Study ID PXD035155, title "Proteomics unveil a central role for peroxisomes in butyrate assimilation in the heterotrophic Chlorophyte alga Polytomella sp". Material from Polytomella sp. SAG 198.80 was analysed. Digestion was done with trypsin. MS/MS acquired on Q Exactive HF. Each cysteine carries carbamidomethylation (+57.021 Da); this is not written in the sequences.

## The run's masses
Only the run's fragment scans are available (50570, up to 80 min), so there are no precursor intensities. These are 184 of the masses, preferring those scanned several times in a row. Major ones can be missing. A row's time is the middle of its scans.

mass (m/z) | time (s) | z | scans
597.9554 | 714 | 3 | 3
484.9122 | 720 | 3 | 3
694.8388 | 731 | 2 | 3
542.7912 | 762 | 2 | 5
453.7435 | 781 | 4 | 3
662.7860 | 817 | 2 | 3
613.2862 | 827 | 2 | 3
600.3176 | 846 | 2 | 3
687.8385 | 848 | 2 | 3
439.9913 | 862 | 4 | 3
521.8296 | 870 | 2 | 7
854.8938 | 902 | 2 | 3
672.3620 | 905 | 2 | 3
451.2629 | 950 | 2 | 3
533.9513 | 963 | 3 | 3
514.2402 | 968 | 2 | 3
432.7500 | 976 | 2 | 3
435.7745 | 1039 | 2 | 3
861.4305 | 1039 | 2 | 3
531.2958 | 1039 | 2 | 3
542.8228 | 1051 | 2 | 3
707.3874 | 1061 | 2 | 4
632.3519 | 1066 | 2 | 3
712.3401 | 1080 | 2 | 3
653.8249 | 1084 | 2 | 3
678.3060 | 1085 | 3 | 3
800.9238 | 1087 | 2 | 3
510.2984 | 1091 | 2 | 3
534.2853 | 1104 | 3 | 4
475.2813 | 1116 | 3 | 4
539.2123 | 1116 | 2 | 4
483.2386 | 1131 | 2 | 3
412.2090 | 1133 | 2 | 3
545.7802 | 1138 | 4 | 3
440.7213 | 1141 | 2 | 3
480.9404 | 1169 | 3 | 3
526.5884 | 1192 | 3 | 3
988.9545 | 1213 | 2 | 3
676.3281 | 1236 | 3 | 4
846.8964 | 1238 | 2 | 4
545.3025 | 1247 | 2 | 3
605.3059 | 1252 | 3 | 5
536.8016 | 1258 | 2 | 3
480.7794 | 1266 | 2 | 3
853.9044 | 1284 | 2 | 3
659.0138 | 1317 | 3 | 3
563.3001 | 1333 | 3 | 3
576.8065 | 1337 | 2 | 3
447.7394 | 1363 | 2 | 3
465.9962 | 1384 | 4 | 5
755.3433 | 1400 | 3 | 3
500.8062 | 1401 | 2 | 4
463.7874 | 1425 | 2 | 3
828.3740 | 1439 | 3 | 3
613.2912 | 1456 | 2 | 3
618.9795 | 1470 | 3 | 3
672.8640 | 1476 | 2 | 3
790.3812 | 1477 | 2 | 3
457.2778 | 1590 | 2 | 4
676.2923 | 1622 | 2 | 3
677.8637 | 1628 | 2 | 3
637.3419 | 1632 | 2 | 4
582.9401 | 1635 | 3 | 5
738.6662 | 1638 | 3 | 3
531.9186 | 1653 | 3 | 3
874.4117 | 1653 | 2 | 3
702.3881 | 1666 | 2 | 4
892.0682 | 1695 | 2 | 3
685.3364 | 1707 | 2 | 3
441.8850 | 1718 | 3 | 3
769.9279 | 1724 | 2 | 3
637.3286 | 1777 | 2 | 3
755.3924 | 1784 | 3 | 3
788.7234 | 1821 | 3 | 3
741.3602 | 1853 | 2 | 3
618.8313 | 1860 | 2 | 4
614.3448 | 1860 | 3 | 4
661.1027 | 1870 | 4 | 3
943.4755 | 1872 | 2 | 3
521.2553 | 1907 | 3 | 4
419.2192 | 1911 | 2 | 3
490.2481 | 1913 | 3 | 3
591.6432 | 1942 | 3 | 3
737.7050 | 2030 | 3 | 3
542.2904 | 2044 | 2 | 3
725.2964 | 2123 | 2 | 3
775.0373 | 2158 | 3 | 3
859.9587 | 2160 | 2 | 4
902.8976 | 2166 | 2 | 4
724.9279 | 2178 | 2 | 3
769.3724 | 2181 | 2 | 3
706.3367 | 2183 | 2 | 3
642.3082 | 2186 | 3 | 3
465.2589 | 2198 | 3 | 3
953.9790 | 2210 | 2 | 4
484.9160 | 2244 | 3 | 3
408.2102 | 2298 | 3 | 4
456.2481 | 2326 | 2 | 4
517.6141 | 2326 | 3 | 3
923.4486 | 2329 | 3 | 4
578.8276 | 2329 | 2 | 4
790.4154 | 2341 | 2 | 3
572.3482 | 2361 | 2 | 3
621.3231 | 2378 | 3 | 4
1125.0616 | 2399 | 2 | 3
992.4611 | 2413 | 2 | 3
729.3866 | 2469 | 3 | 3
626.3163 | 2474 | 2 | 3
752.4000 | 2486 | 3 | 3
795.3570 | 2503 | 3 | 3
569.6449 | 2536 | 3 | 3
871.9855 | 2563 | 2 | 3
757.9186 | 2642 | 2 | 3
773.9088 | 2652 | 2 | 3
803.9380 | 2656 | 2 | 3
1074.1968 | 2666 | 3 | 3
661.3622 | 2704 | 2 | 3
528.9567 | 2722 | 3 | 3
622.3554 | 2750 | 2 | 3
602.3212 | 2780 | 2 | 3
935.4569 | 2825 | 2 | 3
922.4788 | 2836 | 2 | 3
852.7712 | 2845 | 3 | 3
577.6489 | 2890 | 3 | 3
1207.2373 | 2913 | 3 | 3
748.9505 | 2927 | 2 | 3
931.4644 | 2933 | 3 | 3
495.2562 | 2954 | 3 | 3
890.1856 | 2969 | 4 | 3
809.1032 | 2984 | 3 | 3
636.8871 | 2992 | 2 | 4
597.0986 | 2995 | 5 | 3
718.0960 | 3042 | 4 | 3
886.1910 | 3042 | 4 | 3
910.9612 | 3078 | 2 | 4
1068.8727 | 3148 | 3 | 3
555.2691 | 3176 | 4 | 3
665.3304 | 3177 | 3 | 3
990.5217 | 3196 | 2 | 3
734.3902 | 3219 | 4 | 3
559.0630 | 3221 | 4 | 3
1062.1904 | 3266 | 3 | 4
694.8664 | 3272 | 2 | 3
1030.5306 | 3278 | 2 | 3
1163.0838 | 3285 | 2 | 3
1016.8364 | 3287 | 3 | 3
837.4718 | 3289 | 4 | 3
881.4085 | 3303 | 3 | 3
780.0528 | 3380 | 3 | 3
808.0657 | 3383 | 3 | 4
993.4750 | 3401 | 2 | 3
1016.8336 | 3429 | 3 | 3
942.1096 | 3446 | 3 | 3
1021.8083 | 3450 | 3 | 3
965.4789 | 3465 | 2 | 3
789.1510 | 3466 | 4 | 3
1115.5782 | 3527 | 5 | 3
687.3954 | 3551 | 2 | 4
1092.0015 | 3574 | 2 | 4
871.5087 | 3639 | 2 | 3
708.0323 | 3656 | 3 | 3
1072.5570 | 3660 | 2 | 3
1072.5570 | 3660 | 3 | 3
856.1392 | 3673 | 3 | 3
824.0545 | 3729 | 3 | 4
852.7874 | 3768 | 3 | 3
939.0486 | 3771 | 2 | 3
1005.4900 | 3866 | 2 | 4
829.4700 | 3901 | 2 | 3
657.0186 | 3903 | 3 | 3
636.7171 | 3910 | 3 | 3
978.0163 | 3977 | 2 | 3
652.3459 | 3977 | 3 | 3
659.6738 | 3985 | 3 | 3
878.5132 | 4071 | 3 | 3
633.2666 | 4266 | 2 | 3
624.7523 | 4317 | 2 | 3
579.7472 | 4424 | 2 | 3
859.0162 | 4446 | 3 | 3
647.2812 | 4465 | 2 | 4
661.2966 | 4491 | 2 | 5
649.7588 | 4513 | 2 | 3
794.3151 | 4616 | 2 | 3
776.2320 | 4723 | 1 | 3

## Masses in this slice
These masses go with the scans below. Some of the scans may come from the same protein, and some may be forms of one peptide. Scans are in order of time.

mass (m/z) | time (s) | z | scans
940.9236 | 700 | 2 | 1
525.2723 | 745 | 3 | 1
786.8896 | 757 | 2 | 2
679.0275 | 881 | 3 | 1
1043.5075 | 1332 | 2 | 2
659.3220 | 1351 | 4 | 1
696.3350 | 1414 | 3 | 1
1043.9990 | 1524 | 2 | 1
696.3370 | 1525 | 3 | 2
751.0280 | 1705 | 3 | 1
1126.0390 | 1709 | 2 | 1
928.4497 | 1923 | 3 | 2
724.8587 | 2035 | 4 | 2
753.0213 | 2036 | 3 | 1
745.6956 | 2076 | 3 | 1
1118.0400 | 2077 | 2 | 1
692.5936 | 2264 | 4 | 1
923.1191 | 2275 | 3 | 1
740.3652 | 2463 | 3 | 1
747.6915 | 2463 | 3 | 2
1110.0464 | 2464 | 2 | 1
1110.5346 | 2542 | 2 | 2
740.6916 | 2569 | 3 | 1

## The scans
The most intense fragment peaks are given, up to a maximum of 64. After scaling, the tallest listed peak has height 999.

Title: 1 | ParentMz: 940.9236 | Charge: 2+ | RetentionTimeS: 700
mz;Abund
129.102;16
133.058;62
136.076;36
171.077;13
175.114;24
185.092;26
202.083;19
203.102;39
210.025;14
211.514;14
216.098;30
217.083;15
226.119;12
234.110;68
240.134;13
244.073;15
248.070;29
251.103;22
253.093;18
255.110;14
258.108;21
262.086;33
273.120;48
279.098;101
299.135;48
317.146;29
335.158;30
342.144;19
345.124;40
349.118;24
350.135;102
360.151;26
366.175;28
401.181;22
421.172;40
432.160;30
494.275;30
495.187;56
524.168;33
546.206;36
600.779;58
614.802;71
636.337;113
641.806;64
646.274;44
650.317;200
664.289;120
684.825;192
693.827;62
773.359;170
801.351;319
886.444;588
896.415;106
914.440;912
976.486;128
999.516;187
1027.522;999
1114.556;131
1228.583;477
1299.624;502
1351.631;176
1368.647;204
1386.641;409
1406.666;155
Peak annotations: 234.110 = y2 | 335.158 = y3 | 495.187 = y4 | 279.098 = b2 | 350.135 = b3 | 421.172 = b4 | 664.289 = b6 | 801.351 = b7 | 914.440 = b8 | 1027.522 = b9 | 1114.556 = b10 | 1228.583 = b11 | 614.802 = b11++ | 1299.624 = b12 | 650.317 = b12++ | 1386.641 = b13 | 693.827 = b13++ | 216.098 = y2-H2O | 217.083 = y2-NH3 | 317.146 = y3-H2O | 600.779 = y11-NH3++ | 646.274 = b6-H2O | 896.415 = b8-H2O | 641.806 = b12-NH3++ | 1368.647 = b13-H2O | 684.825 = b13-H2O++ | 251.103 = a2 | 773.359 = a7 | 886.444 = a8 | 185.092 = TT-H2O internal | 202.083 = SN internal | 203.102 = TT internal | 244.073 = CT-H2O internal | 248.070 = SC internal | 253.093 = DH internal | 255.110 = SNA-H2O internal | 258.108 = DAA internal | 262.086 = CT internal | 273.120 = SNA internal | 349.118 = SCT internal | 360.151 = SNAS internal | 366.175 = DHI internal | 494.275 = KDHI internal | 136.076 = Y immonium
Proposed sequence: YDAAKDHIISNASCTTN
Conf.: 0.99
Other candidates: n/a
Protein: Glyceraldehyde-3-phosphate dehydrogenase (PPAR00522_LOCUS9514, A0A7S0V1G1, Polytomella parva)

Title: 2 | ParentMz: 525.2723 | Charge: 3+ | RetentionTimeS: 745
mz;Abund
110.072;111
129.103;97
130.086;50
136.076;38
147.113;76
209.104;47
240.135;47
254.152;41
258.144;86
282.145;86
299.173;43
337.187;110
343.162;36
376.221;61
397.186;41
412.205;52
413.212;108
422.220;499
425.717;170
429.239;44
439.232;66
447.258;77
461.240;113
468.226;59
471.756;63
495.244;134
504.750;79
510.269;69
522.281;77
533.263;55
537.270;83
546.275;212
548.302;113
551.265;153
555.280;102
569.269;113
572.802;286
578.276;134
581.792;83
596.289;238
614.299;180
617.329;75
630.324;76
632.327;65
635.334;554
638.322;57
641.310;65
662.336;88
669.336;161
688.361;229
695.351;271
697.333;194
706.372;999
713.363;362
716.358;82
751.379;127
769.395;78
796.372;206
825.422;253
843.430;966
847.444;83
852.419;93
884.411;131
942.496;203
Peak annotations: 147.113 = y1 | 376.221 = y3 | 447.258 = y4 | 548.302 = y5 | 635.334 = y6 | 706.372 = y7 | 843.430 = y8 | 422.220 = y8++ | 942.496 = y9 | 471.756 = y9++ | 522.281 = y10++ | 572.802 = y11++ | 638.322 = y12++ | 299.173 = b3 | 129.103 = y1-H2O | 130.086 = y1-NH3 | 258.144 = y2-NH3 | 429.239 = y4-H2O | 617.329 = y6-H2O | 688.361 = y7-H2O | 825.422 = y8-H2O | 413.212 = y8-H2O++ | 282.145 = b3-NH3 | 412.205 = b4-H2O | 614.299 = b6-H2O | 713.363 = b7-H2O | 425.717 = b8-H2O++ | 461.240 = b9-H2O++ | 504.750 = b10-H2O++ | 555.280 = b11-H2O++ | 641.310 = b13-H2O++ | 209.104 = HA internal | 397.186 = HAST internal | 439.232 = TTVH internal | 110.072 = H immonium
Proposed sequence: QGLMTTVHASTATQK
Conf.: 0.99
Other candidates: n/a
Protein: Glyceraldehyde-3-phosphate dehydrogenase (PPAR00522_LOCUS9514, A0A7S0V1G1, Polytomella parva)

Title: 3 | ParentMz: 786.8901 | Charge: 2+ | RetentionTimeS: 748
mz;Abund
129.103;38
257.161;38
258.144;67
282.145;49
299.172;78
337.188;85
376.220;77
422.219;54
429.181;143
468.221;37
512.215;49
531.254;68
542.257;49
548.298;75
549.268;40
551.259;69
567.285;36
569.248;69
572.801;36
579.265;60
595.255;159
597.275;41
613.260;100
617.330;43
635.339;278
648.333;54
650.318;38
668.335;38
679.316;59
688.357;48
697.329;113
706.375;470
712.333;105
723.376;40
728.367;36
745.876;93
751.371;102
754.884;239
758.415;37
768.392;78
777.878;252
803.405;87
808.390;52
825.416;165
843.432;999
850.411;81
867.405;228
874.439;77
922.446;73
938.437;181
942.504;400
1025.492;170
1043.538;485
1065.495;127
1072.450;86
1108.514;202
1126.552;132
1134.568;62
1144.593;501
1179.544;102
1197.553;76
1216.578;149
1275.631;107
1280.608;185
Relative to scan 2, the neutral mass is about 1.03 Da lighter. The peaks in common include that scan's y3, y5, y6, y7, y8, y8++, y9 and y11++.
Peak annotations: 376.220 = y3 | 548.298 = y5 | 635.339 = y6 | 706.375 = y7 | 843.432 = y8 | 422.219 = y8++ | 942.504 = y9 | 1043.538 = y10 | 1144.593 = y11 | 572.801 = y11++ | 282.145 = b3 | 429.181 = b4 | 867.405 = b8 | 938.437 = b9 | 1197.553 = b12 | 129.103 = y1-H2O | 257.161 = y2-H2O | 258.144 = y2-NH3 | 617.330 = y6-H2O | 688.357 = y7-H2O | 825.416 = y8-H2O | 512.215 = b5-H2O | 613.260 = b6-H2O | 712.333 = b7-H2O | 803.405 = b8-CH4SO | 874.439 = b9-CH4SO | 1108.514 = b11-H2O | 1179.544 = b12-H2O | 1280.608 = b13-H2O | 754.884 = parent-CH4SO++ | 777.878 = parent-H2O++
Proposed sequence: [Gln->pyro-Glu]-QGLM[Oxidation]TTVHASTATQK
Conf.: 0.99
Other candidates: n/a
Protein: Glyceraldehyde-3-phosphate dehydrogenase (PPAR00522_LOCUS9514, A0A7S0V1G1, Polytomella parva)

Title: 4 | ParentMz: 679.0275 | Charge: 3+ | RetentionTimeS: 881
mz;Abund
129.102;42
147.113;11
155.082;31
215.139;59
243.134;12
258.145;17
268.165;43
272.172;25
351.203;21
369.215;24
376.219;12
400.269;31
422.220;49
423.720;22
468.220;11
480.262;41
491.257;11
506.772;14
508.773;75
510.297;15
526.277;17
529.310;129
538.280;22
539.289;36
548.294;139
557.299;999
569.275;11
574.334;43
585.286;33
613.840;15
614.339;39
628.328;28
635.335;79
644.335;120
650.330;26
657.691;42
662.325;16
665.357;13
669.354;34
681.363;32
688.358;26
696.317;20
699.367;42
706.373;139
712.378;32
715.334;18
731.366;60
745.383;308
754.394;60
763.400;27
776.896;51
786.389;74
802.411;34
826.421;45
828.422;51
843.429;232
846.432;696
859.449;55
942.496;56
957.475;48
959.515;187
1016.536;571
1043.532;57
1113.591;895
Against scan 2, this peptide measures about 461.27 Da heavier. Shared peaks include scan 2's y1, y3, y6, y7, y8, y8++ and y9.
Peak annotations: 147.113 = y1 | 376.219 = y3 | 635.335 = y6 | 706.373 = y7 | 843.429 = y8 | 422.220 = y8++ | 942.496 = y9 | 731.366 = y14++ | 859.449 = y16++ | 574.334 = b5 | 665.357 = b12++ | 129.102 = y1-H2O | 258.145 = y2-NH3 | 688.358 = y7-H2O | 699.367 = y14-CH4SO++ | 538.280 = b10-H2O++ | 786.389 = b15-NH3++ | 657.691 = parent-CH4SO+++
Proposed sequence: FGIKQGLM[Oxidation]TTVHASTATQK
Conf.: 0.99
Other candidates: n/a
Protein: Glyceraldehyde-3-phosphate dehydrogenase (PPAR00522_LOCUS9514, A0A7S0V1G1, Polytomella parva)

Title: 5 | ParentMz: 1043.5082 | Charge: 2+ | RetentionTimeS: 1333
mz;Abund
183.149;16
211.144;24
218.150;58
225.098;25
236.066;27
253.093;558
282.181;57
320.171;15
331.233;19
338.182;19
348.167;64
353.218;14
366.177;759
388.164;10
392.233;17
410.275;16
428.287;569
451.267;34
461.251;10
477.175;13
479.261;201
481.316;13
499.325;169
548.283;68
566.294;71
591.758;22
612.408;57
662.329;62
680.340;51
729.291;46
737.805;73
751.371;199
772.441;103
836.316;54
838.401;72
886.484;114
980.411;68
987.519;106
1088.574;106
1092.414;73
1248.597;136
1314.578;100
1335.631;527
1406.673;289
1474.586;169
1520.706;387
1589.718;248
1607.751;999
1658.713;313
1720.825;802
Peak annotations: 218.150 = y2 | 331.233 = y3 | 428.287 = y4 | 499.325 = y5 | 612.408 = y6 | 772.441 = y7 | 886.484 = y8 | 987.519 = y9 | 1088.574 = y10 | 1248.597 = y11 | 1335.631 = y12 | 1406.673 = y13 | 1520.706 = y14 | 1607.751 = y15 | 1720.825 = y16 | 253.093 = b2 | 366.177 = b3 | 479.261 = b4 | 566.294 = b5 | 680.340 = b6 | 751.371 = b7 | 838.401 = b8 | 1314.578 = b12 | 1474.586 = b13 | 737.805 = b13++ | 1658.713 = b15 | 410.275 = y4-H2O | 1589.718 = y15-H2O | 348.167 = b3-H2O | 461.251 = b4-H2O | 548.283 = b5-H2O | 662.329 = b6-H2O | 980.411 = b9-H2O | 591.758 = b11-H2O++ | 729.291 = b13-NH3++ | 225.098 = a2 | 338.182 = a3 | 451.267 = a4 | 183.149 = PL-CO internal | 211.144 = PL internal | 282.181 = LAP internal | 353.218 = APLA internal | 388.164 = NCL internal | 477.175 = CTTN internal
Proposed sequence: DHIISNASCTTNCLAPLAK
Conf.: 0.99
Other candidates: n/a
Protein: Glyceraldehyde-3-phosphate dehydrogenase (PPAR00522_LOCUS9514, A0A7S0V1G1, Polytomella parva)

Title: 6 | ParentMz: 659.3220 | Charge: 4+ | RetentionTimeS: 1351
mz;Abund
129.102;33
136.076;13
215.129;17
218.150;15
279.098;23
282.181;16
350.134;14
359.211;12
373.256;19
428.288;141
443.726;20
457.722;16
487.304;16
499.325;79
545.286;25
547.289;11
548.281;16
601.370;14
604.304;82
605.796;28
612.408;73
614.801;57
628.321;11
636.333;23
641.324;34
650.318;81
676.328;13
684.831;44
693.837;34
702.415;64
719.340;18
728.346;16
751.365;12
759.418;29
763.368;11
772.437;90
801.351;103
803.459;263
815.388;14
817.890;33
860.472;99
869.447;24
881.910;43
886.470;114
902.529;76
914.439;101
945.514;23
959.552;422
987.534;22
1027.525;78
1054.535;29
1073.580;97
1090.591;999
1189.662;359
Compared with scan 5, this peptide measures about 548.26 Da heavier. Recurring here: that scan's y2, y4, y5, y6, y7, y8 and y9. Shifted by that mass: scan 5's b2 to 801.351 (b7 here), b3 to 914.439 (b8 here), b4 to 1027.525 (b9 here).
Peak annotations: 218.150 = y2 | 428.288 = y4 | 499.325 = y5 | 612.408 = y6 | 772.437 = y7 | 886.470 = y8 | 987.534 = y9 | 279.098 = b2 | 350.134 = b3 | 801.351 = b7 | 914.439 = b8 | 457.722 = b8++ | 1027.525 = b9 | 614.801 = b11++ | 650.318 = b12++ | 693.837 = b13++ | 129.102 = y1-H2O | 869.447 = y8-NH3 | 605.796 = b11-H2O++ | 641.324 = b12-H2O++ | 684.831 = b13-H2O++ | 282.181 = LAP internal | 136.076 = Y immonium
Proposed sequence: YDAAKDHIISNASCTTNCLAPLAK
Conf.: 0.99
Other candidates: n/a
Protein: Glyceraldehyde-3-phosphate dehydrogenase (PPAR00522_LOCUS9514, A0A7S0V1G1, Polytomella parva)
Apparently also in the isolation window: KVMGVTTLDVVR, 2+, precursor 659.38. Ions: 359.211 = b3 | 373.256 = y3 | 601.370 = y5 | 702.415 = y6 | 803.459 = y7 | 902.529 = y8 | 945.514 = b9 | 959.552 = y9 | 1090.591 = y10 | 1189.662 = y11

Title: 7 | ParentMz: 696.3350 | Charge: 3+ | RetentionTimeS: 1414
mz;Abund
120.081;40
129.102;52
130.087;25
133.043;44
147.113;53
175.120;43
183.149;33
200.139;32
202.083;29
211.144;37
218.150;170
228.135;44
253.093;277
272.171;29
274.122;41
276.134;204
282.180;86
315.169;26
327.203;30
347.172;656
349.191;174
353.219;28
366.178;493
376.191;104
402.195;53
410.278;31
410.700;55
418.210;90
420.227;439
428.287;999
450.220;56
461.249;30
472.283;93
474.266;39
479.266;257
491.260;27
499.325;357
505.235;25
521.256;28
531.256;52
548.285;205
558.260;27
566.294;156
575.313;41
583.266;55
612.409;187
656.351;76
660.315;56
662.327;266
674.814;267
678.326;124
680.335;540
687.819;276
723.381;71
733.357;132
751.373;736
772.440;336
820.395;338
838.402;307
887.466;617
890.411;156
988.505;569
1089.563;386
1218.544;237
Against scan 5, the neutral mass is about 0.98 Da heavier. Shared peaks include scan 5's b6, b7, b8, y2, y4, y5, y6 and y7. Moved by the same mass: scan 5's y8 to 887.466, y10 to 1089.563.
Peak annotations: 147.113 = y1 | 218.150 = y2 | 428.287 = y4 | 499.325 = y5 | 612.409 = y6 | 772.440 = y7 | 887.466 = y8 | 1089.563 = y10 | 253.093 = b2 | 366.178 = b3 | 479.266 = b4 | 566.294 = b5 | 680.335 = b6 | 751.373 = b7 | 376.191 = b7++ | 838.402 = b8 | 129.102 = y1-H2O | 130.087 = y1-NH3 | 200.139 = y2-H2O | 410.278 = y4-H2O | 461.249 = b4-H2O | 548.285 = b5-H2O | 662.327 = b6-H2O | 733.357 = b7-H2O | 820.395 = b8-H2O | 410.700 = b8-H2O++ | 723.381 = a7 | 183.149 = PL-CO internal | 202.083 = SN internal | 211.144 = PL internal | 274.122 = CL internal | 282.180 = LAP internal | 315.169 = ISN internal | 353.219 = APLA internal | 133.043 = C(cam) immonium
Proposed sequence: DHIISNASCTTN[Deamidated]CLAPLAK
Conf.: 0.99
Other candidates: n/a
Protein: Glyceraldehyde-3-phosphate dehydrogenase (PPAR00522_LOCUS9514, A0A7S0V1G1, Polytomella parva)

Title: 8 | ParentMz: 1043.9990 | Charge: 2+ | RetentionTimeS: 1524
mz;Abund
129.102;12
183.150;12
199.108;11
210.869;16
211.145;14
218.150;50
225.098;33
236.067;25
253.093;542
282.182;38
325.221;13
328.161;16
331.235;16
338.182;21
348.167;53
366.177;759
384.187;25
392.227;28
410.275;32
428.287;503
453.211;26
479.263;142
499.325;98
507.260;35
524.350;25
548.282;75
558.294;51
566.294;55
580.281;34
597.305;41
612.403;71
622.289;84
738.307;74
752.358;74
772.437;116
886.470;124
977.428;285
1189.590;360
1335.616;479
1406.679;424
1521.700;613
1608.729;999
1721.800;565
Same neutral mass as scan 7, at another charge, but 2 min later. A modification may sit on another residue here, which would move the fragments between the two sites. Recurring here: scan 7's b3, b4, b5, y2, y4, y5, y6 and y7.
Peak annotations: 218.150 = y2 | 331.235 = y3 | 428.287 = y4 | 499.325 = y5 | 612.403 = y6 | 772.437 = y7 | 886.470 = y8 | 1406.679 = y13 | 1521.700 = y14 | 1608.729 = y15 | 1721.800 = y16 | 253.093 = b2 | 366.177 = b3 | 479.263 = b4 | 566.294 = b5 | 752.358 = b7 | 738.307 = b13++ | 129.102 = y1-H2O | 410.275 = y4-H2O | 348.167 = b3-H2O | 548.282 = b5-H2O | 225.098 = a2 | 338.182 = a3 | 183.150 = PL-CO internal | 211.145 = PL internal | 282.182 = LAP internal
Proposed sequence: DHIISN[Deamidated]ASCTTNCLAPLAK
Conf.: 0.99
Other candidates: n/a
Protein: Glyceraldehyde-3-phosphate dehydrogenase (PPAR00522_LOCUS9514, A0A7S0V1G1, Polytomella parva)

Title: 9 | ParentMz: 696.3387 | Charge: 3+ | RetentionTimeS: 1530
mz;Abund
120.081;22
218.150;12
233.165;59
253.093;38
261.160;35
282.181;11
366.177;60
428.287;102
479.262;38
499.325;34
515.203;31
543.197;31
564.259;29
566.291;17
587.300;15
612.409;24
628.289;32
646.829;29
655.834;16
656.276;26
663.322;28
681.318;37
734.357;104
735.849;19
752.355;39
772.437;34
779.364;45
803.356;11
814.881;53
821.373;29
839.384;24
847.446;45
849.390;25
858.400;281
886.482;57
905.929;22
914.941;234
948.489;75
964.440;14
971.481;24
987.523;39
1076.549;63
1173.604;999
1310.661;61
Same neutral mass as scan 8, in a different charge state and at about the same time. The peaks in common include scan 8's b5, b7, y2, y4, y5, y6, y7 and y8.
Peak annotations: 218.150 = y2 | 428.287 = y4 | 499.325 = y5 | 612.409 = y6 | 772.437 = y7 | 886.482 = y8 | 987.523 = y9 | 253.093 = b2 | 366.177 = b3 | 479.262 = b4 | 566.291 = b5 | 681.318 = b6 | 752.355 = b7 | 839.384 = b8 | 821.373 = b8-H2O | 282.181 = LAP internal
Proposed sequence: DHIISN[Deamidated]ASCTTNCLAPLAK
Conf.: 0.98
Other candidates: n/a
Protein: Glyceraldehyde-3-phosphate dehydrogenase (PPAR00522_LOCUS9514, A0A7S0V1G1, Polytomella parva)

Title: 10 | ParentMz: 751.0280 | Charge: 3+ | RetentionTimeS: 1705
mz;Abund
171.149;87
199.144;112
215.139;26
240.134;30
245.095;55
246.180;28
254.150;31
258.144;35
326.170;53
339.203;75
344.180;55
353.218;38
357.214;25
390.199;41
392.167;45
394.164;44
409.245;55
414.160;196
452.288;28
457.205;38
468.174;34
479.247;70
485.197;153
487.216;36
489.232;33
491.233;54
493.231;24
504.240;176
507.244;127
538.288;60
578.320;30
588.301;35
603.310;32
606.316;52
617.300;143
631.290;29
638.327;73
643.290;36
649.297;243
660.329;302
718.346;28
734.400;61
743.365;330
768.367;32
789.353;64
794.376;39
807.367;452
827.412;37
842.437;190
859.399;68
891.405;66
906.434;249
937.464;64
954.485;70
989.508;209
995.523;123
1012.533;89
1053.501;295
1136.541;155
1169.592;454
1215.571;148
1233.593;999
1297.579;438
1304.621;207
Peak annotations: 390.199 = y3 | 504.240 = y4 | 603.310 = y5 | 660.329 = y6 | 807.367 = y7 | 906.434 = y8 | 1053.501 = y9 | 1297.579 = y11 | 649.297 = y11++ | 891.405 = y16++ | 199.144 = b2 | 954.485 = b10 | 258.144 = y2-H2O | 487.216 = y4-NH3 | 743.365 = y7-CH4SO | 789.353 = y7-H2O | 842.437 = y8-CH4SO | 989.508 = y9-CH4SO | 1136.541 = y10-CH4SO | 1233.593 = y11-CH4SO | 617.300 = y11-CH4SO++ | 1304.621 = y12-CH4SO | 859.399 = y16-CH4SO++ | 452.288 = b5-H2O | 937.464 = b10-NH3 | 171.149 = a2 | 414.160 = PSND internal | 457.205 = VNNE internal | 485.197 = PSNDA internal | 491.233 = PM[Oxidation]FV internal
Proposed sequence: VVISAPSNDAPM[Oxidation]FVM[Oxidation]GVNNEK
Conf.: 0.99
Other candidates: n/a
Protein: Glyceraldehyde-3-phosphate dehydrogenase (PPAR00522_LOCUS9514, A0A7S0V1G1, Polytomella parva)

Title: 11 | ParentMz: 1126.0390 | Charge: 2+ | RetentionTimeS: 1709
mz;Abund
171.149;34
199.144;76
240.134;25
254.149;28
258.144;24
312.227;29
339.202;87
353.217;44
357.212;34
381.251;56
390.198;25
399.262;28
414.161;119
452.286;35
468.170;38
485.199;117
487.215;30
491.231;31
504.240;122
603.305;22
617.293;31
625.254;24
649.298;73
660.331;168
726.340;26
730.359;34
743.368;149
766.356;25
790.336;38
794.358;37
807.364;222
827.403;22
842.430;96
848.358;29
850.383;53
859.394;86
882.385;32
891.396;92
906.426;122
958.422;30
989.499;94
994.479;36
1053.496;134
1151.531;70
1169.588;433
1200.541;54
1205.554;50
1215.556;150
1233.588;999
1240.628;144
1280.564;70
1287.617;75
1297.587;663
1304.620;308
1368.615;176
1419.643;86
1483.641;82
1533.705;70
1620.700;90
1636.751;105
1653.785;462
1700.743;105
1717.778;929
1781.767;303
Same neutral mass as scan 10, in a different charge state and at about the same time. Recurring here: scan 10's y5, y6, y7, y8, y9, y11, y11++ and y16++.
Peak annotations: 390.198 = y3 | 504.240 = y4 | 603.305 = y5 | 660.331 = y6 | 807.364 = y7 | 906.426 = y8 | 1053.496 = y9 | 1200.541 = y10 | 1297.587 = y11 | 649.298 = y11++ | 1368.615 = y12 | 1483.641 = y13 | 1781.767 = y16 | 891.396 = y16++ | 199.144 = b2 | 312.227 = b3 | 399.262 = b4 | 258.144 = y2-H2O | 487.215 = y4-NH3 | 743.368 = y7-CH4SO | 790.336 = y7-NH3 | 842.430 = y8-CH4SO | 989.499 = y9-CH4SO | 1233.588 = y11-CH4SO | 1280.564 = y11-NH3 | 1304.620 = y12-CH4SO | 1419.643 = y13-CH4SO | 1533.705 = y14-CH4SO | 1717.778 = y16-CH4SO | 859.394 = y16-CH4SO++ | 882.385 = y16-H2O++ | 381.251 = b4-H2O | 452.286 = b5-H2O | 171.149 = a2 | 414.161 = PSND internal | 485.199 = PSNDA internal | 491.231 = PM[Oxidation]FV internal
Proposed sequence: VVISAPSNDAPM[Oxidation]FVM[Oxidation]GVNNEK
Conf.: 0.99
Other candidates: n/a
Protein: Glyceraldehyde-3-phosphate dehydrogenase (PPAR00522_LOCUS9514, A0A7S0V1G1, Polytomella parva)

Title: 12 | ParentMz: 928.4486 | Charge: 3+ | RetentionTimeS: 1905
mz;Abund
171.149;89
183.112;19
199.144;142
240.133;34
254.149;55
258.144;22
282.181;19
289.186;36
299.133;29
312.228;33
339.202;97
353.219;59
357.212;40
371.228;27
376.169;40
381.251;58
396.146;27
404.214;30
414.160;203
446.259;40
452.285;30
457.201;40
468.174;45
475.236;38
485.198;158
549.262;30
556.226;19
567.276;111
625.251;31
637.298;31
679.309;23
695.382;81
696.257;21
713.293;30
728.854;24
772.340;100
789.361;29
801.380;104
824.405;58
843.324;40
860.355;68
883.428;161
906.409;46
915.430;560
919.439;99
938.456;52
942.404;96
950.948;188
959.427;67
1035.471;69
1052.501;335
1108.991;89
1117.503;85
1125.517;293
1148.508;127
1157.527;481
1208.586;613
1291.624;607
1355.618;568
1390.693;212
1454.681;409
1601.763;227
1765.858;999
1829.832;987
Against scan 11, the neutral mass is about 532.26 Da heavier. The peaks in common include that scan's b2 and b3. Shifted by that mass, divided by the ion's charge: that scan's y11 to 1829.832 (y16 here), y11++ to 915.430 (y16++ here), y16++ to 1157.527 (y21++ here).
Peak annotations: 289.186 = y3 | 404.214 = y4 | 567.276 = y5 | 824.405 = y7 | 938.456 = y8 | 1052.501 = y9 | 1208.586 = y11 | 1355.618 = y12 | 1454.681 = y13 | 1601.763 = y14 | 801.380 = y14++ | 1829.832 = y16 | 915.430 = y16++ | 950.948 = y17++ | 1108.991 = y20++ | 1157.527 = y21++ | 199.144 = b2 | 312.228 = b3 | 549.262 = y5-H2O | 1035.471 = y9-NH3 | 1291.624 = y12-CH4SO | 1390.693 = y13-CH4SO | 1765.858 = y16-CH4SO | 883.428 = y16-CH4SO++ | 1148.508 = y21-H2O++ | 381.251 = b4-H2O | 452.285 = b5-H2O | 171.149 = a2 | 240.133 = EK-H2O internal | 258.144 = EK internal | 299.133 = PSN internal | 371.228 = VISA internal | 376.169 = PMF internal | 414.160 = PSND internal | 457.201 = VNNE internal | 475.236 = PMFV internal | 485.198 = PSNDA internal
Proposed sequence: VVISAPSNDAPMFVM[Oxidation]GVNNEKYDAAK
Conf.: 0.99
Other candidates: n/a
Protein: Glyceraldehyde-3-phosphate dehydrogenase (PPAR00522_LOCUS9514, A0A7S0V1G1, Polytomella parva)

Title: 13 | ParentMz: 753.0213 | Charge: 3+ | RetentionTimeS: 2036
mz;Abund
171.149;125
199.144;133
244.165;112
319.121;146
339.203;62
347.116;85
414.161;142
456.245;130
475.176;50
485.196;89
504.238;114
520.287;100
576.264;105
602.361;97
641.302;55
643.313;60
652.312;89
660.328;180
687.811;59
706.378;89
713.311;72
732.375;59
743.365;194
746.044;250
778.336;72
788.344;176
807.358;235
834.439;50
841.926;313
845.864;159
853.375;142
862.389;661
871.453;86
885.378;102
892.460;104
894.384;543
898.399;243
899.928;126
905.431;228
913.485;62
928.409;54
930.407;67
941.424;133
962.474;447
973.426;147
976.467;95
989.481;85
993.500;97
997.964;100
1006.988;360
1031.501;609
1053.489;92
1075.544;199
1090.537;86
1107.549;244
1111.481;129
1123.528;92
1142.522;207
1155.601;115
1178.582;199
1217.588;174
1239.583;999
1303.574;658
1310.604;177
Relative to scan 11, this peptide measures about 5.98 Da heavier. Shared peaks include that scan's b2, y4, y6, y7 and y9. Shifted by that mass, divided by the ion's charge: that scan's y16++ to 894.384.
Peak annotations: 504.238 = y4 | 660.328 = y6 | 807.358 = y7 | 1053.489 = y9 | 641.302 = y11++ | 845.864 = y15++ | 894.384 = y16++ | 973.426 = y18++ | 199.144 = b2 | 905.431 = b9 | 976.467 = b10 | 643.313 = y6-NH3 | 743.365 = y7-CH4SO | 1217.588 = y11-CH4SO | 862.389 = y16-CH4SO++ | 885.378 = y16-H2O++ | 941.424 = y18-CH4SO++ | 171.149 = a2
Proposed sequence: VVISAPSNDAPMFVM[Oxidation]GVNNEK and a sodium ion in place of a proton (+21.982 Da), position not fixed by the fragments
Conf.: 0.90
Other candidates: n/a
Protein: Glyceraldehyde-3-phosphate dehydrogenase (PPAR00522_LOCUS9514, A0A7S0V1G1, Polytomella parva)

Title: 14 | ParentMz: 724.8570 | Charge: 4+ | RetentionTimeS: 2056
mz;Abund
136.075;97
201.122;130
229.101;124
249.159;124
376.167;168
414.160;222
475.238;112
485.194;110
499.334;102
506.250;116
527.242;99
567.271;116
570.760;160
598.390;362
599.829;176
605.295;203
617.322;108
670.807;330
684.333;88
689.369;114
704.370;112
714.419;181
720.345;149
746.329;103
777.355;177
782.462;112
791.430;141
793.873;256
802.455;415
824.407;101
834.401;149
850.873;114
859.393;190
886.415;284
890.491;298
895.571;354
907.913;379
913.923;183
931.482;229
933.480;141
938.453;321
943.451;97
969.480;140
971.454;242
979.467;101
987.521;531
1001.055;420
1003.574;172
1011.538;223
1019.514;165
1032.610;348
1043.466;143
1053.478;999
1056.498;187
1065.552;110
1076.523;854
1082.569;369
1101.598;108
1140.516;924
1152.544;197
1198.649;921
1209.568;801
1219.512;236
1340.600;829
Relative to scan 12, this peptide measures about 113.07 Da heavier. Recurring here: that scan's y5, y7 and y8.
Peak annotations: 567.271 = y5 | 824.407 = y7 | 938.453 = y8 | 1053.478 = y9 | 527.242 = y9++ | 1152.544 = y10 | 1209.568 = y11 | 605.295 = y11++ | 1340.600 = y12 | 670.807 = y12++ | 720.345 = y13++ | 793.873 = y14++ | 859.393 = y15++ | 907.913 = y16++ | 943.451 = y17++ | 598.390 = b6 | 782.462 = b8 | 1011.538 = b10 | 1082.569 = b11 | 201.122 = y2-NH3 | 850.873 = y15-NH3++ | 1065.552 = b11-NH3 | 971.454 = b19-NH3++ | 376.167 = PMF internal | 414.160 = PSND internal | 485.194 = PSNDA internal | 136.075 = Y immonium
Proposed sequence: KVVISAPSNDAPMFVMGVN[Deamidated]NEKYDAAK
Conf.: 0.90
Other candidates: KVVISAPSNDAPMFVMGVNN[Deamidated]EKYDAAK [0.05]
Too few site-determining ions to place the modification firmly.
Protein: Glyceraldehyde-3-phosphate dehydrogenase (PPAR00522_LOCUS9514, A0A7S0V1G1, Polytomella parva)

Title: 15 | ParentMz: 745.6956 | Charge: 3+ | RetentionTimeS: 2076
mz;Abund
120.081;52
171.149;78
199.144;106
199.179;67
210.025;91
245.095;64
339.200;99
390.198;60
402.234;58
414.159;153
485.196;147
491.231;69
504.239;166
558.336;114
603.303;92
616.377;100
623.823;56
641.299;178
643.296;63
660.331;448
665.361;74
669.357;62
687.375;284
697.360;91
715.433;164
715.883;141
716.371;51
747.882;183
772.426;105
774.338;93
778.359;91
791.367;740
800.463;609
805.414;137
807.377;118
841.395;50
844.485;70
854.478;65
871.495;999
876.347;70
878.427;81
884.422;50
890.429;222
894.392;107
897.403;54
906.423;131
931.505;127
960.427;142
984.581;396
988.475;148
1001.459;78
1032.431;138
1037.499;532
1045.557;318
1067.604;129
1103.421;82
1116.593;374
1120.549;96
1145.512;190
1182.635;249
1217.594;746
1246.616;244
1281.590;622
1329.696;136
Relative to scan 10, the neutral mass is about 16.00 Da lighter. Shared peaks include that scan's b2, y3, y4, y5 and y6. Moved by the same mass, divided by the ion's charge: that scan's y7 to 791.367, y8 to 890.429, y9 to 1037.499, y11 to 1281.590, y11++ to 641.299.
Peak annotations: 390.198 = y3 | 504.239 = y4 | 603.303 = y5 | 660.331 = y6 | 791.367 = y7 | 890.429 = y8 | 1037.499 = y9 | 1281.590 = y11 | 641.299 = y11++ | 199.144 = b2 | 643.296 = y6-NH3 | 774.338 = y7-NH3 | 1217.594 = y11-CH4SO | 171.149 = a2 | 414.159 = PSND internal | 485.196 = PSNDA internal | 491.231 = PM[Oxidation]FV internal | 120.081 = F immonium
Proposed sequence: VVISAPSNDAPM[Oxidation]FVMGVNNEK
Conf.: 0.90
Other candidates: n/a
Protein: Glyceraldehyde-3-phosphate dehydrogenase (PPAR00522_LOCUS9514, A0A7S0V1G1, Polytomella parva)

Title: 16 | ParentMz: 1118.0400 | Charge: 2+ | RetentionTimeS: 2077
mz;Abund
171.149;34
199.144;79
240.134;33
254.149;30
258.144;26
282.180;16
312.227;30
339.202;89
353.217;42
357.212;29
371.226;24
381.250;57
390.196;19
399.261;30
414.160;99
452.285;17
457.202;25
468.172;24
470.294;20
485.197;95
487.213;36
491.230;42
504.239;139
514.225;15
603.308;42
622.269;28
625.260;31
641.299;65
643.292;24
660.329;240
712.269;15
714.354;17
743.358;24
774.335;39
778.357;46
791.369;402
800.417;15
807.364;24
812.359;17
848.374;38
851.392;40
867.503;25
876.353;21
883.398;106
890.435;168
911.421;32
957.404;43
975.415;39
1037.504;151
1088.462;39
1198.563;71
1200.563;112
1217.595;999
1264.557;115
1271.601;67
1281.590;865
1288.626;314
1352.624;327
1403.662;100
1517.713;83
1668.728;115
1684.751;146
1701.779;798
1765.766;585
Same neutral mass as scan 15, at another charge and at about the same time. The peaks in common include that scan's y4, y5, y6, y7, y8, y9, y11 and y11++.
Peak annotations: 390.196 = y3 | 504.239 = y4 | 603.308 = y5 | 660.329 = y6 | 791.369 = y7 | 890.435 = y8 | 1037.504 = y9 | 1281.590 = y11 | 641.299 = y11++ | 1352.624 = y12 | 1668.728 = y15 | 1765.766 = y16 | 883.398 = y16++ | 199.144 = b2 | 312.227 = b3 | 399.261 = b4 | 470.294 = b5 | 1198.563 = b12 | 258.144 = y2-H2O | 487.213 = y4-NH3 | 774.335 = y7-NH3 | 1217.595 = y11-CH4SO | 1264.557 = y11-NH3 | 1288.626 = y12-CH4SO | 1403.662 = y13-CH4SO | 1701.779 = y16-CH4SO | 851.392 = y16-CH4SO++ | 381.250 = b4-H2O | 452.285 = b5-H2O | 171.149 = a2 | 371.226 = VISA internal | 414.160 = PSND internal | 457.202 = VNNE internal | 485.197 = PSNDA internal | 491.230 = PM[Oxidation]FV internal | 622.269 = PM[Oxidation]FVM internal
Proposed sequence: VVISAPSNDAPM[Oxidation]FVMGVNNEK
Conf.: 0.99
Other candidates: n/a
Protein: Glyceraldehyde-3-phosphate dehydrogenase (PPAR00522_LOCUS9514, A0A7S0V1G1, Polytomella parva)

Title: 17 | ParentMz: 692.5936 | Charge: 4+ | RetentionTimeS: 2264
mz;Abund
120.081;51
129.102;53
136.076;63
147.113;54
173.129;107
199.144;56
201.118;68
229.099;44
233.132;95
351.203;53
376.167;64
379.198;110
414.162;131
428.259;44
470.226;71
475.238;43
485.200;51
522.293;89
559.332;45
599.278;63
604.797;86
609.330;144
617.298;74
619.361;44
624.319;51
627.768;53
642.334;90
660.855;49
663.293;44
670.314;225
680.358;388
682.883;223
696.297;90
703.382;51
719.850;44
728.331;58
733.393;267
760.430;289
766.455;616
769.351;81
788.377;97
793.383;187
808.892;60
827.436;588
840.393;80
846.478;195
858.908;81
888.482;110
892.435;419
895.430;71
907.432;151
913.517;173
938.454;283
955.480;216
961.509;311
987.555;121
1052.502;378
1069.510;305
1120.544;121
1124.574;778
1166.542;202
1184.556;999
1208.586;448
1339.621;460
Against scan 12, this peptide measures about 15.98 Da lighter. Shared peaks include that scan's b2, y8, y9 and y11. Moved by the same mass, divided by the ion's charge: scan 12's y12 to 1339.621, y14++ to 793.383, y16++ to 907.432.
Peak annotations: 147.113 = y1 | 938.454 = y8 | 1052.502 = y9 | 1208.586 = y11 | 604.797 = y11++ | 1339.621 = y12 | 670.314 = y12++ | 719.850 = y13++ | 793.383 = y14++ | 858.908 = y15++ | 907.432 = y16++ | 199.144 = b2 | 129.102 = y1-H2O | 376.167 = PMF internal | 414.162 = PSND internal | 475.238 = PMFV internal | 485.200 = PSNDA internal | 663.293 = PMFVMG internal | 120.081 = F immonium | 136.076 = Y immonium
Proposed sequence: VVISAPSNDAPMFVMGVNNEKYDAAK
Conf.: 0.90
Other candidates: n/a
Protein: Glyceraldehyde-3-phosphate dehydrogenase (PPAR00522_LOCUS9514, A0A7S0V1G1, Polytomella parva)

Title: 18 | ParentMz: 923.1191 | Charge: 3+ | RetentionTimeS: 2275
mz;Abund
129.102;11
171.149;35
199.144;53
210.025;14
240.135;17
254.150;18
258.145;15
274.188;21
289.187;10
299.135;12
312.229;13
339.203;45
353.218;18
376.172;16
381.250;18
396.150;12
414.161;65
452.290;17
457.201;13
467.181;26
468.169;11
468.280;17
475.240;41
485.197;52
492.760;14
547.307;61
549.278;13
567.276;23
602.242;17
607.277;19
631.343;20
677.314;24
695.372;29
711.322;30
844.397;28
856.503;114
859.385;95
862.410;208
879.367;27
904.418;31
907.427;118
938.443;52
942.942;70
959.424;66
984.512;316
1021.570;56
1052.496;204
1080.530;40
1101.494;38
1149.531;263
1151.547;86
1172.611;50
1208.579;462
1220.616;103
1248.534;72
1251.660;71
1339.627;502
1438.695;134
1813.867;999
Same neutral mass as scan 17, in a different charge state and at about the same time. Recurring here: scan 17's b2, y8, y9, y11, y12 and y16++.
Peak annotations: 289.187 = y3 | 567.276 = y5 | 695.372 = y6 | 938.443 = y8 | 1052.496 = y9 | 1151.547 = y10 | 1208.579 = y11 | 1339.627 = y12 | 1438.695 = y13 | 1813.867 = y16 | 907.427 = y16++ | 942.942 = y17++ | 1149.531 = y21++ | 199.144 = b2 | 312.229 = b3 | 129.102 = y1-H2O | 381.250 = b4-H2O | 452.290 = b5-H2O | 171.149 = a2 | 240.135 = EK-H2O internal | 258.145 = EK internal | 299.135 = PSN internal | 414.161 = PSND internal | 457.201 = VNNE internal | 485.197 = PSNDA internal
Proposed sequence: VVISAPSNDAPMFVMGVNNEKYDAAK
Conf.: 0.99
Other candidates: n/a
Protein: Glyceraldehyde-3-phosphate dehydrogenase (PPAR00522_LOCUS9514, A0A7S0V1G1, Polytomella parva)

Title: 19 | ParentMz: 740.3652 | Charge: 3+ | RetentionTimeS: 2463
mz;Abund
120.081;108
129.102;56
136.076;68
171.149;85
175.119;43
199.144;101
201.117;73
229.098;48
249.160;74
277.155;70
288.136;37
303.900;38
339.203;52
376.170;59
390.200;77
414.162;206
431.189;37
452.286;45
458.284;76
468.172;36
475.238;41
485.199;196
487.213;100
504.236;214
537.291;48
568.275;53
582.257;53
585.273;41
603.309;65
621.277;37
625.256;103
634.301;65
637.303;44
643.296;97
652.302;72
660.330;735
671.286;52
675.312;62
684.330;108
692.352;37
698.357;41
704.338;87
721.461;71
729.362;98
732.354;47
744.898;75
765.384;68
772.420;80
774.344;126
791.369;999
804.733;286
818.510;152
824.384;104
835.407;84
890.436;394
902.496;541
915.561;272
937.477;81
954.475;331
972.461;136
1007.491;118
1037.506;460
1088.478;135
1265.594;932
Compared with scan 15, the neutral mass is about 15.99 Da lighter. Shared peaks include that scan's b2, y3, y4, y5, y6, y7, y8 and y9. Shifted by that mass: that scan's y11 to 1265.594.
Peak annotations: 390.200 = y3 | 504.236 = y4 | 603.309 = y5 | 660.330 = y6 | 791.369 = y7 | 890.436 = y8 | 1037.506 = y9 | 1265.594 = y11 | 199.144 = b2 | 954.475 = b10 | 129.102 = y1-H2O | 487.213 = y4-NH3 | 643.296 = y6-NH3 | 774.344 = y7-NH3 | 452.286 = b5-H2O | 171.149 = a2 | 229.098 = PM internal | 288.136 = VMG internal | 376.170 = PMF internal | 414.162 = PSND internal | 475.238 = PMFV internal | 485.199 = PSNDA internal | 120.081 = F immonium
Proposed sequence: VVISAPSNDAPMFVMGVNNEK
Conf.: 0.90
Other candidates: n/a
Protein: Glyceraldehyde-3-phosphate dehydrogenase (PPAR00522_LOCUS9514, A0A7S0V1G1, Polytomella parva)

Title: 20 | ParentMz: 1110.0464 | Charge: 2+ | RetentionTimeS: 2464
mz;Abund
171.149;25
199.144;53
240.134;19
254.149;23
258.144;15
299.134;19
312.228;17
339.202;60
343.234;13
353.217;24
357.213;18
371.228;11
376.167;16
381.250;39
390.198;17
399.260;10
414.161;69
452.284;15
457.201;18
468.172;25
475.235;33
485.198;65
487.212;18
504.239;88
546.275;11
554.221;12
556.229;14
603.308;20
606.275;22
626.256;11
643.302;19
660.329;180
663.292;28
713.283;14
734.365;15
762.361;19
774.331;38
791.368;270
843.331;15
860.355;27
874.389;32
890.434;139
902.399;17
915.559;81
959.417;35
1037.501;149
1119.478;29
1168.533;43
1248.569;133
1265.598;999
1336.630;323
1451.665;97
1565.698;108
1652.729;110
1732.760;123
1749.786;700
The same neutral mass as scan 19, at another charge and at about the same time. Recurring here: scan 19's y3, y4, y5, y6, y7, y8, y9 and y11.
Peak annotations: 390.198 = y3 | 504.239 = y4 | 603.308 = y5 | 660.329 = y6 | 791.368 = y7 | 890.434 = y8 | 1037.501 = y9 | 1168.533 = y10 | 1265.598 = y11 | 1336.630 = y12 | 1451.665 = y13 | 1565.698 = y14 | 1652.729 = y15 | 1749.786 = y16 | 199.144 = b2 | 312.228 = b3 | 399.260 = b4 | 258.144 = y2-H2O | 487.212 = y4-NH3 | 643.302 = y6-NH3 | 774.331 = y7-NH3 | 1248.569 = y11-NH3 | 1732.760 = y16-NH3 | 902.399 = y17-NH3++ | 381.250 = b4-H2O | 452.284 = b5-H2O | 171.149 = a2 | 299.134 = PSN internal | 371.228 = VISA internal | 376.167 = PMF internal | 414.161 = PSND internal | 457.201 = VNNE internal | 475.235 = PMFV internal | 485.198 = PSNDA internal | 606.275 = PMFVM internal | 663.292 = PMFVMG internal
Proposed sequence: VVISAPSNDAPMFVMGVNNEK
Conf.: 0.99
Other candidates: n/a
Protein: Glyceraldehyde-3-phosphate dehydrogenase (PPAR00522_LOCUS9514, A0A7S0V1G1, Polytomella parva)

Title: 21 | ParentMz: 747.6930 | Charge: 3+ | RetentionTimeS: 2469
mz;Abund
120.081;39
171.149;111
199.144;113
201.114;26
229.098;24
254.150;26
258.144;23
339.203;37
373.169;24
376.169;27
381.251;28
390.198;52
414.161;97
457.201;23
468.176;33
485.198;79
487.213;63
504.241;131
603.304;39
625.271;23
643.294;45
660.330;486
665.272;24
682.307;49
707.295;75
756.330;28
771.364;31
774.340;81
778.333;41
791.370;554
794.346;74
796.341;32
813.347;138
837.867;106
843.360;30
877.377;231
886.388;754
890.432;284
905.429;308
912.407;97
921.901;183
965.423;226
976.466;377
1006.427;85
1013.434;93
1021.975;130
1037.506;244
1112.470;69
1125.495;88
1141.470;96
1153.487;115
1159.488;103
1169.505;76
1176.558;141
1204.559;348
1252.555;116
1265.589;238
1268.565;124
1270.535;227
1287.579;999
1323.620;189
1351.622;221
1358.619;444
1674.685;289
Compared with scan 13, the neutral mass is about 15.98 Da lighter. Shared peaks include scan 13's b2, b9, b10, y4 and y6. Shifted by that mass, divided by the ion's charge: scan 13's y7 to 791.370, y9 to 1037.506, y15++ to 837.867, y16++ to 886.388, y18++ to 965.423.
Peak annotations: 390.198 = y3 | 504.241 = y4 | 603.304 = y5 | 660.330 = y6 | 791.370 = y7 | 890.432 = y8 | 1037.506 = y9 | 1265.589 = y11 | 794.346 = y14++ | 837.867 = y15++ | 886.388 = y16++ | 921.901 = y17++ | 965.423 = y18++ | 1021.975 = y19++ | 199.144 = b2 | 905.429 = b9 | 976.466 = b10 | 1204.559 = b12 | 1351.622 = b13 | 258.144 = y2-H2O | 373.169 = y3-NH3 | 487.213 = y4-NH3 | 643.294 = y6-NH3 | 774.340 = y7-NH3 | 877.377 = y16-H2O++ | 381.251 = b4-H2O | 171.149 = a2 | 1176.558 = a12 | 229.098 = PM internal | 376.169 = PMF internal | 457.201 = VNNE internal | 120.081 = F immonium
Proposed sequence: VVISAPSNDAPMFVMGVNNEK and a sodium ion in place of a proton (+21.982 Da), position not fixed by the fragments
Conf.: 0.90
Other candidates: n/a
Protein: Glyceraldehyde-3-phosphate dehydrogenase (PPAR00522_LOCUS9514, A0A7S0V1G1, Polytomella parva)

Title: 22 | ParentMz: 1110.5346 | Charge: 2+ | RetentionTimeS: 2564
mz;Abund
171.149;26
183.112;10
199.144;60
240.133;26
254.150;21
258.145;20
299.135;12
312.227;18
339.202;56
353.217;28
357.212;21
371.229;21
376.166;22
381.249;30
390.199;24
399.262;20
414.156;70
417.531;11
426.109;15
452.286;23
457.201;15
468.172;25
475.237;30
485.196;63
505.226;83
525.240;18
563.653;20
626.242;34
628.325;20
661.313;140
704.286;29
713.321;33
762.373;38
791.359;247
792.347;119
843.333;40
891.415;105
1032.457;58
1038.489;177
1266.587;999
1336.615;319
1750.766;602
Compared with scan 20, the neutral mass is about 0.98 Da heavier. Shared peaks include scan 20's b2, b3, b4 and y3. Shifted by that mass: that scan's y4 to 505.226, y6 to 661.313, y7 to 792.347, y8 to 891.415, y9 to 1038.489.
Peak annotations: 390.199 = y3 | 505.226 = y4 | 661.313 = y6 | 792.347 = y7 | 891.415 = y8 | 1038.489 = y9 | 1266.587 = y11 | 1750.766 = y16 | 199.144 = b2 | 312.227 = b3 | 399.262 = b4 | 258.145 = y2-H2O | 381.249 = b4-H2O | 452.286 = b5-H2O | 171.149 = a2 | 299.135 = PSN internal | 371.229 = VISA internal | 376.166 = PMF internal | 475.237 = PMFV internal | 485.196 = PSNDA internal
Proposed sequence: VVISAPSNDAPMFVMGVN[Deamidated]NEK
Conf.: 0.90
Other candidates: VVISAPSNDAPMFVMGVNN[Deamidated]EK [0.05]
Too few site-determining ions to place the modification firmly.
Protein: Glyceraldehyde-3-phosphate dehydrogenase (PPAR00522_LOCUS9514, A0A7S0V1G1, Polytomella parva)

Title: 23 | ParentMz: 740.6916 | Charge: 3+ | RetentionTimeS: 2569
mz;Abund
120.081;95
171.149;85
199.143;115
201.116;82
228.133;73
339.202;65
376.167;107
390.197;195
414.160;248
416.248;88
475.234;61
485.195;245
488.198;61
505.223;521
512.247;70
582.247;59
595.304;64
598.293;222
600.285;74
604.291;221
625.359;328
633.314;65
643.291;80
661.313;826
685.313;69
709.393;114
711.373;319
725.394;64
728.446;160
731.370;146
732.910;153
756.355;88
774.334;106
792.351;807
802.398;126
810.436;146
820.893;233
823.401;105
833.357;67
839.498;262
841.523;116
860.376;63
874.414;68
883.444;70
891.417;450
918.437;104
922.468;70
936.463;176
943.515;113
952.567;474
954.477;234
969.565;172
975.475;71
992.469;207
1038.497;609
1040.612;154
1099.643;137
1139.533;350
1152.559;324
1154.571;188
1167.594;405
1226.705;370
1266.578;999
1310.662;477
Same neutral mass as scan 22, at another charge and at about the same time. The peaks in common include that scan's b2, y3, y4, y6, y7, y8 and y11.
Peak annotations: 390.197 = y3 | 505.223 = y4 | 604.291 = y5 | 661.313 = y6 | 792.351 = y7 | 891.417 = y8 | 1266.578 = y11 | 199.143 = b2 | 883.444 = b9 | 954.477 = b10 | 488.198 = y4-NH3 | 774.334 = y7-H2O | 171.149 = a2 | 376.167 = PMF internal | 414.160 = PSND internal | 475.234 = PMFV internal | 485.195 = PSNDA internal | 582.247 = PSNDAP internal | 120.081 = F immonium
Proposed sequence: VVISAPSNDAPMFVMGVN[Deamidated]NEK
Conf.: 0.95
Other candidates: n/a
Protein: Glyceraldehyde-3-phosphate dehydrogenase (PPAR00522_LOCUS9514, A0A7S0V1G1, Polytomella parva)

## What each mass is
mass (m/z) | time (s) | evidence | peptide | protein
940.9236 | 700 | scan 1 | YDAAKDHIISNASCTTN | Glyceraldehyde-3-phosphate dehydrogenase (A0A7S0V1G1)
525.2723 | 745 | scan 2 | QGLMTTVHASTATQK | Glyceraldehyde-3-phosphate dehydrogenase (A0A7S0V1G1)
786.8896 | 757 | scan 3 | [Gln->pyro-Glu]-QGLM[Oxidation]TTVHASTATQK | Glyceraldehyde-3-phosphate dehydrogenase (A0A7S0V1G1)
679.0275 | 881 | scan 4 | FGIKQGLM[Oxidation]TTVHASTATQK | Glyceraldehyde-3-phosphate dehydrogenase (A0A7S0V1G1)
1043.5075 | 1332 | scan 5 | DHIISNASCTTNCLAPLAK | Glyceraldehyde-3-phosphate dehydrogenase (A0A7S0V1G1)
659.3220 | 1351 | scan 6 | YDAAKDHIISNASCTTNCLAPLAK | Glyceraldehyde-3-phosphate dehydrogenase (A0A7S0V1G1)
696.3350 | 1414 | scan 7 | DHIISNASCTTN[Deamidated]CLAPLAK | Glyceraldehyde-3-phosphate dehydrogenase (A0A7S0V1G1)
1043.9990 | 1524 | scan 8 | DHIISN[Deamidated]ASCTTNCLAPLAK | Glyceraldehyde-3-phosphate dehydrogenase (A0A7S0V1G1)
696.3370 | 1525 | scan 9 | DHIISN[Deamidated]ASCTTNCLAPLAK | Glyceraldehyde-3-phosphate dehydrogenase (A0A7S0V1G1)
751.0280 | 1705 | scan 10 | VVISAPSNDAPM[Oxidation]FVM[Oxidation]GVNNEK | Glyceraldehyde-3-phosphate dehydrogenase (A0A7S0V1G1)
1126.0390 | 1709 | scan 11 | VVISAPSNDAPM[Oxidation]FVM[Oxidation]GVNNEK | Glyceraldehyde-3-phosphate dehydrogenase (A0A7S0V1G1)
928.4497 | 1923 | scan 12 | VVISAPSNDAPMFVM[Oxidation]GVNNEKYDAAK | Glyceraldehyde-3-phosphate dehydrogenase (A0A7S0V1G1)
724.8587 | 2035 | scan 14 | KVVISAPSNDAPMFVMGVN[Deamidated]NEKYDAAK (site uncertain) | Glyceraldehyde-3-phosphate dehydrogenase (A0A7S0V1G1)
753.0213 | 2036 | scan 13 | VVISAPSNDAPMFVM[Oxidation]GVNNEK plus a sodium ion in place of a proton (+21.982 Da), site not determined | Glyceraldehyde-3-phosphate dehydrogenase (A0A7S0V1G1)
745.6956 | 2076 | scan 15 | VVISAPSNDAPM[Oxidation]FVMGVNNEK | Glyceraldehyde-3-phosphate dehydrogenase (A0A7S0V1G1)
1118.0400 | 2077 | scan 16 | VVISAPSNDAPM[Oxidation]FVMGVNNEK | Glyceraldehyde-3-phosphate dehydrogenase (A0A7S0V1G1)
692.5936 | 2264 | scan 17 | VVISAPSNDAPMFVMGVNNEKYDAAK | Glyceraldehyde-3-phosphate dehydrogenase (A0A7S0V1G1)
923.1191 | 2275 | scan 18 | VVISAPSNDAPMFVMGVNNEKYDAAK | Glyceraldehyde-3-phosphate dehydrogenase (A0A7S0V1G1)
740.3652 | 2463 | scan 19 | VVISAPSNDAPMFVMGVNNEK | Glyceraldehyde-3-phosphate dehydrogenase (A0A7S0V1G1)
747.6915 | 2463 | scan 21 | VVISAPSNDAPMFVMGVNNEK + a sodium ion in place of a proton (+21.982 Da) (site open) | Glyceraldehyde-3-phosphate dehydrogenase (A0A7S0V1G1)
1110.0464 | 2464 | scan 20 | VVISAPSNDAPMFVMGVNNEK | Glyceraldehyde-3-phosphate dehydrogenase (A0A7S0V1G1)
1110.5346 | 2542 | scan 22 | VVISAPSNDAPMFVMGVN[Deamidated]NEK (site uncertain) | Glyceraldehyde-3-phosphate dehydrogenase (A0A7S0V1G1)
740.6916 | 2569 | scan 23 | VVISAPSNDAPMFVMGVN[Deamidated]NEK | Glyceraldehyde-3-phosphate dehydrogenase (A0A7S0V1G1)

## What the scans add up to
- Scans 1, 2, 3, 4, 5, 6, 7, 8, 9, 10, 11, 12, 13, 14, 15, 16, 17, 18, 19, 20, 21, 22 and 23: 8 peptides of Glyceraldehyde-3-phosphate dehydrogenase (PPAR00522_LOCUS9514, A0A7S0V1G1, Polytomella parva). These scans cover residues 145-190 and 196-214 of its 366 residues.